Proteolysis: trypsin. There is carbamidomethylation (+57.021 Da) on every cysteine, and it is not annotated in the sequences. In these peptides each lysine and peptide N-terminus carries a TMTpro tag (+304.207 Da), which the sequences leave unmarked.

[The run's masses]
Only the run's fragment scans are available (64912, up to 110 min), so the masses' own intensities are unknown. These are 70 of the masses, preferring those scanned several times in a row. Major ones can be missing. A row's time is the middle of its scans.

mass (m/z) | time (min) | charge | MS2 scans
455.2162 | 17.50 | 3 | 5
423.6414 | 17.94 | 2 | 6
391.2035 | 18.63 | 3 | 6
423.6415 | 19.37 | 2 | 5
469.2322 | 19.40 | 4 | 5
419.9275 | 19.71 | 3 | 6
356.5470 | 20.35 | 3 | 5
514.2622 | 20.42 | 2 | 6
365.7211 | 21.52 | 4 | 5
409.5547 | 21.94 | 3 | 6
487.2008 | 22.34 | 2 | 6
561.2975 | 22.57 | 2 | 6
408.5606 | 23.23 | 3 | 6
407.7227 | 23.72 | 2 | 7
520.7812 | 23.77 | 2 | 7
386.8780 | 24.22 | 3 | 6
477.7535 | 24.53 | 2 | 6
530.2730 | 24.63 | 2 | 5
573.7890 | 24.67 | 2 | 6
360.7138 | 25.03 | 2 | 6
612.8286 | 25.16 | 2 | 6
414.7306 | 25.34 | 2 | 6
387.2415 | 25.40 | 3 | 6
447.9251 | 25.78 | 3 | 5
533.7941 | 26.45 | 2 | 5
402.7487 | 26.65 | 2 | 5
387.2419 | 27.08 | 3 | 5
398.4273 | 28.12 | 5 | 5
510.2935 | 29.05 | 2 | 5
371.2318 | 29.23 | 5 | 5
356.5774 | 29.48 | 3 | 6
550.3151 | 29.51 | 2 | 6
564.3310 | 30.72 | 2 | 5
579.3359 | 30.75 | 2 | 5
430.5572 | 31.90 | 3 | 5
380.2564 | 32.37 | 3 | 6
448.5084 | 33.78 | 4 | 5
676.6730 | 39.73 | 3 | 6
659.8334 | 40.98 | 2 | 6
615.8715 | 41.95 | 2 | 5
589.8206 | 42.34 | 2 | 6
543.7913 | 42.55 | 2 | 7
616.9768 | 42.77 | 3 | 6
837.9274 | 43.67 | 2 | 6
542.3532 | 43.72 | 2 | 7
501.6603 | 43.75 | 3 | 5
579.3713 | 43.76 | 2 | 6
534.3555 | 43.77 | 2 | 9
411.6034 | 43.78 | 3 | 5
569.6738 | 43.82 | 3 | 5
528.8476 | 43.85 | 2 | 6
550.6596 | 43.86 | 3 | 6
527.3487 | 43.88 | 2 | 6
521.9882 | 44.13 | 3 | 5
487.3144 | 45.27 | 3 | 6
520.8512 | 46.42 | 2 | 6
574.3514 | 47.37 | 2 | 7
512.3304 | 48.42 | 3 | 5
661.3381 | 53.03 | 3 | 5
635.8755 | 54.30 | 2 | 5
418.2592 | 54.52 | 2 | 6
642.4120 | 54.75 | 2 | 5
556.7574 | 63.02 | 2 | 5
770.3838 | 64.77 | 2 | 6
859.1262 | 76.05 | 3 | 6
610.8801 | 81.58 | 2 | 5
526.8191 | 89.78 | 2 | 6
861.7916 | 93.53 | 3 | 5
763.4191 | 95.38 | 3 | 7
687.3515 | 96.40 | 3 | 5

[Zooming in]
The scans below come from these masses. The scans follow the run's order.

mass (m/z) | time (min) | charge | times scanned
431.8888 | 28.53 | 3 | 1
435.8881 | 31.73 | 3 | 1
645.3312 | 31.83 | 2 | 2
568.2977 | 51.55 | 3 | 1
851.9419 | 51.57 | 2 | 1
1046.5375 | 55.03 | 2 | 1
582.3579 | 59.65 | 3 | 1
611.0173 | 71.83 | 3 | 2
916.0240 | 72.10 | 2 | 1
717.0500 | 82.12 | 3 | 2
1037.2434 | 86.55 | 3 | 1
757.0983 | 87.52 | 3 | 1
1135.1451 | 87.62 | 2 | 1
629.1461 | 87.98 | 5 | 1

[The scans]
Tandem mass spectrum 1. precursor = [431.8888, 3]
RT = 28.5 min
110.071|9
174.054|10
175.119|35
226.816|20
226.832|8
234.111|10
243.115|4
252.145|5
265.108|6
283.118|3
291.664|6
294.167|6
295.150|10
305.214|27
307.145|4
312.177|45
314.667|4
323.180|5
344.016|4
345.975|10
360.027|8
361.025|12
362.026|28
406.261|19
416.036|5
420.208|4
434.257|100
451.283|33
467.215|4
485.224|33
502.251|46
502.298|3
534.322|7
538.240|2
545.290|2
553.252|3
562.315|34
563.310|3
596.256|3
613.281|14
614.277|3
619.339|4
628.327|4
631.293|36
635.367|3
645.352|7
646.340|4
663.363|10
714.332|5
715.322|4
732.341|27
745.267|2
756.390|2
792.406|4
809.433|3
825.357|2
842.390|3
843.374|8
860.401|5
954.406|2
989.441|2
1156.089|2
Candidates, best first:
1) EQTEW(+3.99)HR (prob. 0.90)
Assignments: immonium H (110.071) | y1 (175.119) | y3-NH3^2 (243.115) | y2-H2O (294.167) | y2-NH3 (295.150) | intact tag (305.214) | y4-H2O^2 (307.145) | y2 (312.177) | a1 (406.261) | b1 (434.257) | y3-NH3 (485.224) | y3 (502.251) | a2 (534.322) | b2-NH3 (545.290) | b2 (562.315) | y4-H2O (613.281) | y4 (631.293) | a3 (635.367) | b3-H2O (645.352) | b3-NH3 (646.340) | b3 (663.363) | y5-H2O (714.332) | y5 (732.341) | b4 (792.406) | y6-H2O (842.390) | y6-NH3 (843.374) | y6 (860.401)

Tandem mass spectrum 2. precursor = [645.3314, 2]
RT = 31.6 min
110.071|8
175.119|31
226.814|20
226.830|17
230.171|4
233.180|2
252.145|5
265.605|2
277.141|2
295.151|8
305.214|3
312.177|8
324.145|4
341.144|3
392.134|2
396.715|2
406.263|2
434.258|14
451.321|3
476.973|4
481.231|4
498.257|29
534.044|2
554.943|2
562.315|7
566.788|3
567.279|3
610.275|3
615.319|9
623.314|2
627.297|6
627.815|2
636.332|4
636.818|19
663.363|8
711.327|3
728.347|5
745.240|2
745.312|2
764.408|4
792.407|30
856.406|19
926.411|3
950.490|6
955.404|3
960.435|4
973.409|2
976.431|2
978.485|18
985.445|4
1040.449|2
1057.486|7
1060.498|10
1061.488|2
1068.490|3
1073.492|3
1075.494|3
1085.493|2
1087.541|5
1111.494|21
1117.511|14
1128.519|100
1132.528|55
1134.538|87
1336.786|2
Relative to scan 1, this peptide measures about 4.00 Da lighter. Recurring here: scan 1's b1, b2, b3, b4, y1 and y2. Shifted by that mass: scan 1's y3 to 498.257, y4 to 627.297, y5 to 728.347, y6 to 856.406.
Candidates, best first:
1) EQTEWHR (prob. 0.99)
Assignments: immonium H (110.071) | y1 (175.119) | y2-NH3 (295.151) | intact tag (305.214) | y2 (312.177) | a1 (406.263) | b1 (434.258) | y3-NH3 (481.231) | y3 (498.257) | b2 (562.315) | y4-NH3 (610.275) | y4 (627.297) | precursor-H2O^2 (636.332) | precursor-NH3^2 (636.818) | b3 (663.363) | y5-NH3 (711.327) | y5 (728.347) | a4 (764.408) | b4 (792.407) | y6 (856.406) | a5 (950.490) | b5 (978.485)

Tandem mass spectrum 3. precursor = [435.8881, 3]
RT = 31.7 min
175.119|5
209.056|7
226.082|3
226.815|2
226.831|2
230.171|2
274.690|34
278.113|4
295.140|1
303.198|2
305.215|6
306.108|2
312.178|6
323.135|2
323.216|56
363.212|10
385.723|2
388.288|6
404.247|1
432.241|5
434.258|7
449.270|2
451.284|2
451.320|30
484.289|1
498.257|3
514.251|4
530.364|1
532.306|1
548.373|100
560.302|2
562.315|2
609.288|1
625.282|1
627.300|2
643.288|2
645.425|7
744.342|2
Candidates, best first:
1) EQTEW(+15.99)HR (prob. 0.35)
Assignments: y1 (175.119) | intact tag (305.215) | y2 (312.178) | b1 (434.258) | y3 (514.251) | b2 (562.315) | y4-H2O (625.282) | y4 (643.288) | y5 (744.342)

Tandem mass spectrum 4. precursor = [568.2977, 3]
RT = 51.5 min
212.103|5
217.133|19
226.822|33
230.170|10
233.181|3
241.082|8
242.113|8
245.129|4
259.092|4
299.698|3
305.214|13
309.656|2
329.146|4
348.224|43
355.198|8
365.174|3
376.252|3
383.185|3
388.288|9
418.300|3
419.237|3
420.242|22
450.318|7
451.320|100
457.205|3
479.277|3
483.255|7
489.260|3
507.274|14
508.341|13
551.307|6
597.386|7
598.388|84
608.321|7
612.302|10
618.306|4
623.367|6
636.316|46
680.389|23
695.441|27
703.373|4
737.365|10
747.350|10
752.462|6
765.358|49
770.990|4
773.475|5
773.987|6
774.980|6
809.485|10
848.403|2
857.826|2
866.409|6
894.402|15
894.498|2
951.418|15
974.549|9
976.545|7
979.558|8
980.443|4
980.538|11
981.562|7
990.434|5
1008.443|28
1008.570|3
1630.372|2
Candidates, best first:
1) DSEEEGGPFK (prob. 0.99)
Assignments: int GGP (212.103) | int PF-CO (217.133) | int EE-H2O (241.082) | int PF (245.129) | int EE (259.092) | y2^2 (299.698) | intact tag (305.214) | y3^2 (348.224) | b1 (420.242) | y1 (451.320) | a2 (479.277) | b2-H2O (489.260) | b2 (507.274) | y2 (598.388) | a3 (608.321) | b3-H2O (618.306) | b3 (636.316) | y3 (695.441) | a4 (737.365) | b4-H2O (747.350) | y4 (752.462) | b4 (765.358) | y5 (809.485) | a5 (866.409) | b5 (894.402) | b6 (951.418) | a7 (980.443) | b7-H2O (990.434) | b7 (1008.443)

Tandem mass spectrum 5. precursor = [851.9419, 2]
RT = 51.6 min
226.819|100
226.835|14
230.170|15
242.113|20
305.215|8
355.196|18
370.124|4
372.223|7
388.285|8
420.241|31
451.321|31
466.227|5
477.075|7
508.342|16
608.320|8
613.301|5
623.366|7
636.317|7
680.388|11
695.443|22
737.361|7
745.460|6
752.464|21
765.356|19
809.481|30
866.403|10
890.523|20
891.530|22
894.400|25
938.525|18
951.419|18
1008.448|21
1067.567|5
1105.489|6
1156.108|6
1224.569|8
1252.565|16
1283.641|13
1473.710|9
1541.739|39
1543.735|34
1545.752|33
Same neutral mass as scan 4, in a different charge state and at about the same time. Recurring here: that scan's b4, b5, b6, b7, y1, y3, y4 and y5.
Candidates, best first:
1) DSEEEGGPFK (prob. 0.99)
Assignments: intact tag (305.215) | b1 (420.241) | y1 (451.321) | a3 (608.320) | b3 (636.317) | y3 (695.443) | a4 (737.361) | y4 (752.464) | b4 (765.356) | y5 (809.481) | a5 (866.403) | b5 (894.400) | y6 (938.525) | b6 (951.419) | b7 (1008.448) | y7 (1067.567) | b8 (1105.489) | a9 (1224.569) | b9 (1252.565) | y9 (1283.641)

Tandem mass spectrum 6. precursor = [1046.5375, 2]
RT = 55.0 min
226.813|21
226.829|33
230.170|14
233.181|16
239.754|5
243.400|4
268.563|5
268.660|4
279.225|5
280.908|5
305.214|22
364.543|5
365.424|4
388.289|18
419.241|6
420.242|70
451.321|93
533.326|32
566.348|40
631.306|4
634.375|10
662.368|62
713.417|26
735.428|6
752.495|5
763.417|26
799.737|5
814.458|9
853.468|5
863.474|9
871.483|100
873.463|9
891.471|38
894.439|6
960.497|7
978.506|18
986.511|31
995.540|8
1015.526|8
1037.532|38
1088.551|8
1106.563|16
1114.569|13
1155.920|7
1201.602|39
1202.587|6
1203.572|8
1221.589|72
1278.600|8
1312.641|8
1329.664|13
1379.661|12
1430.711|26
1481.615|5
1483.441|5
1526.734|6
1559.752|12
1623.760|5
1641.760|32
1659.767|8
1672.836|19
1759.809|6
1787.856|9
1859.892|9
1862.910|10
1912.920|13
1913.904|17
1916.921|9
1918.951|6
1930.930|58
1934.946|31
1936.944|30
Candidates, best first:
1) DLETQSQDGTFDK (prob. 0.99)
Assignments: intact tag (305.214) | b1 (420.242) | y1 (451.321) | b2 (533.326) | y2 (566.348) | a3 (634.375) | b3 (662.368) | y3 (713.417) | b4 (763.417) | y4 (814.458) | y5-H2O (853.468) | a5 (863.474) | y5 (871.483) | b5-H2O (873.463) | b5 (891.471) | b6-H2O (960.497) | b6 (978.506) | y6 (986.511) | precursor-H2O^2 (1037.532) | b7-H2O (1088.551) | b7 (1106.563) | y7 (1114.569) | y8 (1201.602) | b8-H2O (1203.572) | b8 (1221.589) | y9-NH3 (1312.641) | y9 (1329.664) | b10 (1379.661) | y10 (1430.711) | b11 (1526.734) | y11 (1559.752) | b12-H2O (1623.760) | b12 (1641.760) | y12 (1672.836)

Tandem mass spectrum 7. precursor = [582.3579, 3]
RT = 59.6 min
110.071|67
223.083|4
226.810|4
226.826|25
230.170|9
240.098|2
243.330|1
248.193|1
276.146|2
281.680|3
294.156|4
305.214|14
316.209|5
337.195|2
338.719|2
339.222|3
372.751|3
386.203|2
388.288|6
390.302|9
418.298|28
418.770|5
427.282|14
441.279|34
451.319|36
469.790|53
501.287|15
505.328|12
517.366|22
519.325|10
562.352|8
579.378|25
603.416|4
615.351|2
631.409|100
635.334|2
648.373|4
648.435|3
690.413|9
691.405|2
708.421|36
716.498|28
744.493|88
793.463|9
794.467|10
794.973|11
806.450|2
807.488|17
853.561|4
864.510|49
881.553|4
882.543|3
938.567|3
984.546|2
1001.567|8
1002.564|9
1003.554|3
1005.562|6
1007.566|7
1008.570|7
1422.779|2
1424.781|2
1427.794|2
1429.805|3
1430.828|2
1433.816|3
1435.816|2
Candidates, best first:
1) LVNLHGVEQK (prob. 0.99)
Assignments: immonium H (110.071) | y2-NH3^2 (281.680) | int HGV (294.156) | intact tag (305.214) | a1 (390.302) | b1 (418.298) | b5^2 (441.279) | y1 (451.319) | b6^2 (469.790) | y6^2 (501.287) | b2 (517.366) | b7^2 (519.325) | y2-NH3 (562.352) | y2 (579.378) | a3 (603.416) | b3 (631.409) | y3-H2O (690.413) | y3 (708.421) | a4 (716.498) | b4 (744.493) | y4 (807.488) | a5 (853.561) | y5 (864.510) | b5 (881.553) | b6 (938.567) | y6-NH3 (984.546) | y6 (1001.567) | y6 iso1 (1002.564)

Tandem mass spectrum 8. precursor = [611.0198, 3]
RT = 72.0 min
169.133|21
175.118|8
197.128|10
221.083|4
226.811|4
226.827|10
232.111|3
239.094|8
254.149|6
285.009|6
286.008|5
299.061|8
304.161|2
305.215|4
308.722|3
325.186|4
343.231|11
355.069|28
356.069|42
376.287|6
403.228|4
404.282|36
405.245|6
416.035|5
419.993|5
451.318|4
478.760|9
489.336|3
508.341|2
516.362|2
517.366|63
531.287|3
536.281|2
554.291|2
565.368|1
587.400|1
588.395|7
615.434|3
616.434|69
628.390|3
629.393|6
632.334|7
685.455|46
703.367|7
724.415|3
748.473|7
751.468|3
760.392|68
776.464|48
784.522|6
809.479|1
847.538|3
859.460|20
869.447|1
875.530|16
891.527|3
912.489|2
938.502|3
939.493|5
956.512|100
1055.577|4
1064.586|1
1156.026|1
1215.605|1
Candidates, best first:
1) VLVCVPVGATQVER (prob. 0.99)
Assignments: int VP-CO (169.133) | y1 (175.118) | int VP (197.128) | int PVG (254.149) | y2 (304.161) | intact tag (305.215) | int PVGA (325.186) | a1 (376.287) | y3 (403.228) | b1 (404.282) | y9^2 (478.760) | b2 (517.366) | y4 (531.287) | int PVGATQ (554.291) | b3 (616.434) | y5 (632.334) | y6 (703.367) | a4 (748.473) | y7 (760.392) | b4 (776.464) | a5 (847.538) | y8 (859.460) | b5 (875.530) | y9-H2O (938.502) | y9-NH3 (939.493) | y9 (956.512) | y10 (1055.577) | y11 (1215.605)

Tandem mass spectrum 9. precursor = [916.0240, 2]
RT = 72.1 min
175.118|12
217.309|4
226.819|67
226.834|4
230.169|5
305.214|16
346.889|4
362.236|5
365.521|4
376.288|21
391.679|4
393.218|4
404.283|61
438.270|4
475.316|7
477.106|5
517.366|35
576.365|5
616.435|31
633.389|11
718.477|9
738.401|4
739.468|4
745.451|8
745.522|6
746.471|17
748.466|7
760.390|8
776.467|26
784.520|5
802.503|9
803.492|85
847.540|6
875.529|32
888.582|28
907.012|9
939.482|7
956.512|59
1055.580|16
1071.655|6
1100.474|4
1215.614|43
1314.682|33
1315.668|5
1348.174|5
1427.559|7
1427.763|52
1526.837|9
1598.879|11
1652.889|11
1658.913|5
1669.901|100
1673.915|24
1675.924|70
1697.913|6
The same neutral mass as scan 8, in a different charge state and at about the same time. Shared peaks include scan 8's b3, b4, b5, y1, y7, y9, y10 and y11.
Candidates, best first:
1) VLVCVPVGATQVER (prob. 0.99)
Assignments: y1 (175.118) | intact tag (305.214) | a1 (376.288) | b1 (404.283) | b2 (517.366) | b3 (616.435) | a4 (748.466) | y7 (760.390) | b4 (776.467) | a5 (847.540) | b5 (875.529) | precursor-H2O^2 (907.012) | y9-NH3 (939.482) | y9 (956.512) | y10 (1055.580) | b7 (1071.655) | y11 (1215.614) | y12 (1314.682) | y13 (1427.763)

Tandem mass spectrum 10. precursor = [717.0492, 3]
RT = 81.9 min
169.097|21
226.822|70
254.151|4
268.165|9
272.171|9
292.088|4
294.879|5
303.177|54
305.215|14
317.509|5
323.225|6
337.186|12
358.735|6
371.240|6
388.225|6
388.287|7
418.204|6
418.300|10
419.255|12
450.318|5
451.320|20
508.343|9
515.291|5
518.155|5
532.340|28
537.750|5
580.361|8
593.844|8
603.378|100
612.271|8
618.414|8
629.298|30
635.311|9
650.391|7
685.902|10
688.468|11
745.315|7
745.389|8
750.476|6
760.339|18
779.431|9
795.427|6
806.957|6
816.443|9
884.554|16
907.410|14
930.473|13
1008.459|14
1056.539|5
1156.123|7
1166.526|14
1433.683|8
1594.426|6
Candidates, best first:
1) NLAIPAVSATFMPNN(+0.98)QR (prob. 0.98)
Assignments: int PA (169.097) | int PAV (268.165) | y2 (303.177) | intact tag (305.215) | y3 (418.204) | b1 (419.255) | b2 (532.340) | b3 (603.378) | y5-NH3 (612.271) | y5 (629.298) | y6 (760.339) | b6 (884.554) | y7 (907.410) | y8 (1008.459) | y10 (1166.526) | y13 (1433.683)

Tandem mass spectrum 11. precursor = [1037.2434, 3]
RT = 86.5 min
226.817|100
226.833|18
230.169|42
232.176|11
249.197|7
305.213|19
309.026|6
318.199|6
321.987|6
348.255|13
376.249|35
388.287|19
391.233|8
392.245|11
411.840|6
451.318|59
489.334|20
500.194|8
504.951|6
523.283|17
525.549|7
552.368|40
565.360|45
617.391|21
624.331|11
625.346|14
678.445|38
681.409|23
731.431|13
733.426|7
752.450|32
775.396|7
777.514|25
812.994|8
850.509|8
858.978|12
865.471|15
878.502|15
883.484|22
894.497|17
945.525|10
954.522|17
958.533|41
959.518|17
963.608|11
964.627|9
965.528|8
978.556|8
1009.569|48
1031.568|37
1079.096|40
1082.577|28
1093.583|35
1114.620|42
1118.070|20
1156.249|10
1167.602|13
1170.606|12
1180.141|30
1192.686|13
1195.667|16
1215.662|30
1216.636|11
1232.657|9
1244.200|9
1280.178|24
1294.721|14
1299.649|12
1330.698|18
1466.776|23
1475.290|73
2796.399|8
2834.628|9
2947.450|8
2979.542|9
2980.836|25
Candidates, best first:
1) ALQNFYEEWKNDSVVINK (prob. 0.99)
Assignments: intact tag (305.213) | a1 (348.255) | b1 (376.249) | y1 (451.318) | b2 (489.334) | y2 (565.360) | b3 (617.391) | y3 (678.445) | b4 (731.431) | int WKN (733.426) | y4 (777.514) | y9^2 (812.994) | a5 (850.509) | b5 (878.502) | b10^2 (959.518) | y6 (963.608) | precursor-NH3^3 (1031.568) | b7 (1170.606) | y8 (1192.686) | b15^2 (1216.636) | b8 (1299.649)

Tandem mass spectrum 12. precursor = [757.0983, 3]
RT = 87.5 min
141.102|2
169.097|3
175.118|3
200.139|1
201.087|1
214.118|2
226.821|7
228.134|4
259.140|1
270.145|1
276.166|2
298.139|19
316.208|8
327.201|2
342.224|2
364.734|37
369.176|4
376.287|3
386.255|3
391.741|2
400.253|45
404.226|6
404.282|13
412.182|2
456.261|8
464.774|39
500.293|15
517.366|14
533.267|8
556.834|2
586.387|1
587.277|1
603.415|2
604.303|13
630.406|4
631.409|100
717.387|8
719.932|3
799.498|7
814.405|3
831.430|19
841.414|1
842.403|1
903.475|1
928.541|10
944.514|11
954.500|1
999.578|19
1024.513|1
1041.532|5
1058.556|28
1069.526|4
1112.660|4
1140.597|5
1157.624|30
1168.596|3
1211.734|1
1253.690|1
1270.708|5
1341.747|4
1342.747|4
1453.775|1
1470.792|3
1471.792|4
Candidates, best first:
1) VINPAEAIVNLNLAEQTR (prob. 0.99)
Assignments: int PA-CO (141.102) | int PA (169.097) | y1 (175.118) | int IN-CO (200.139) | int AE (201.087) | int VN (214.118) | int IN (228.134) | y2-NH3 (259.140) | y2 (276.166) | int PAE (298.139) | int IVN (327.201) | int PAEA (369.176) | a1 (376.287) | y3 (404.226) | b1 (404.282) | int NPAE (412.182) | b2 (517.366) | y4 (533.267) | y5-NH3 (587.277) | a3 (603.415) | y5 (604.303) | b3 (631.409) | y6 (717.387) | b5 (799.498) | y7-NH3 (814.405) | y7 (831.430) | b6 (928.541) | y8 (944.514) | b7 (999.578) | y9-NH3 (1041.532) | y9 (1058.556) | b8 (1112.660) | y10-NH3 (1140.597) | y10 (1157.624) | b9 (1211.734) | y11-NH3 (1253.690) | y11 (1270.708) | y12 (1341.747) | y12 iso1 (1342.747) | y13 (1470.792) | y13 iso1 (1471.792)

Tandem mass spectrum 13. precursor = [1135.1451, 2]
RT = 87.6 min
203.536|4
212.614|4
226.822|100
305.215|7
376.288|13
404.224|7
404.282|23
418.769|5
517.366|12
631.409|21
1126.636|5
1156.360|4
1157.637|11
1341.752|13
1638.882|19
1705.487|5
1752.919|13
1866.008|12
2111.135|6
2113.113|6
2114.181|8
The same neutral mass as scan 12, at another charge and at about the same time. Shared peaks include that scan's b1, b2, b3, y3, y10 and y12.
Candidates, best first:
1) VINPAEAIVNLNLAEQTR (prob. 0.90)
Assignments: intact tag (305.215) | a1 (376.288) | y3 (404.224) | b1 (404.282) | b2 (517.366) | b3 (631.409) | precursor-NH3^2 (1126.636) | y10 (1157.637) | y12 (1341.752) | y15 (1638.882) | y16 (1752.919) | y17 (1866.008)

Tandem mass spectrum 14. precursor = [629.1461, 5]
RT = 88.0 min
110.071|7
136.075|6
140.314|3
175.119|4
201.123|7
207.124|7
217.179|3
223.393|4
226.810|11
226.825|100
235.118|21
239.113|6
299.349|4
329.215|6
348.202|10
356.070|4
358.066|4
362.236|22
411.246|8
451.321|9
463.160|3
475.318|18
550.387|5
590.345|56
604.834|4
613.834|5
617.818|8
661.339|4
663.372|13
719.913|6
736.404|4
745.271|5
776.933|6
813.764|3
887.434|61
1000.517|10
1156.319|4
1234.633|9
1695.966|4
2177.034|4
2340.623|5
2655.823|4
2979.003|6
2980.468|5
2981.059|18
Candidates, best first:
1) GIDIDGITHVINLELPHIPESYVHR (prob. 0.99)
Assignments: immonium H (110.071) | immonium Y (136.075) | y1 (175.119) | int PH-CO (207.124) | int PH (235.118) | int TH (239.113) | int LPH (348.202) | b1 (362.236) | y3 (411.246) | b2 (475.318) | b3 (590.345) | b9-H2O^2 (604.834) | b9^2 (613.834) | y10^2 (617.818) | y5 (661.339) | b10^2 (663.372) | b11^2 (719.913) | b12^2 (776.933) | y21^3 (813.764) | y7 (887.434) | y8 (1000.517) | y10 (1234.633)

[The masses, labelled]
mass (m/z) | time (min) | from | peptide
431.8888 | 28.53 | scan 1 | EQTEW(+3.99)HR
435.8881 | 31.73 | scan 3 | EQTEW(+15.99)HR (only a guess)
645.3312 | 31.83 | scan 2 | EQTEWHR
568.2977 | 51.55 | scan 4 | DSEEEGGPFK
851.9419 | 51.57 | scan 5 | DSEEEGGPFK
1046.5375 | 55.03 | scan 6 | DLETQSQDGTFDK
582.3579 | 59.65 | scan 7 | LVNLHGVEQK
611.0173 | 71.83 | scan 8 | VLVCVPVGATQVER
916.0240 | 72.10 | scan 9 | VLVCVPVGATQVER
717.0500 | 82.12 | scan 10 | NLAIPAVSATFMPNN(+0.98)QR
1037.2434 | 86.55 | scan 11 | ALQNFYEEWKNDSVVINK
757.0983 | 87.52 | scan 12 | VINPAEAIVNLNLAEQTR
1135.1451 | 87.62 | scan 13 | VINPAEAIVNLNLAEQTR
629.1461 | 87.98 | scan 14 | GIDIDGITHVINLELPHIPESYVHR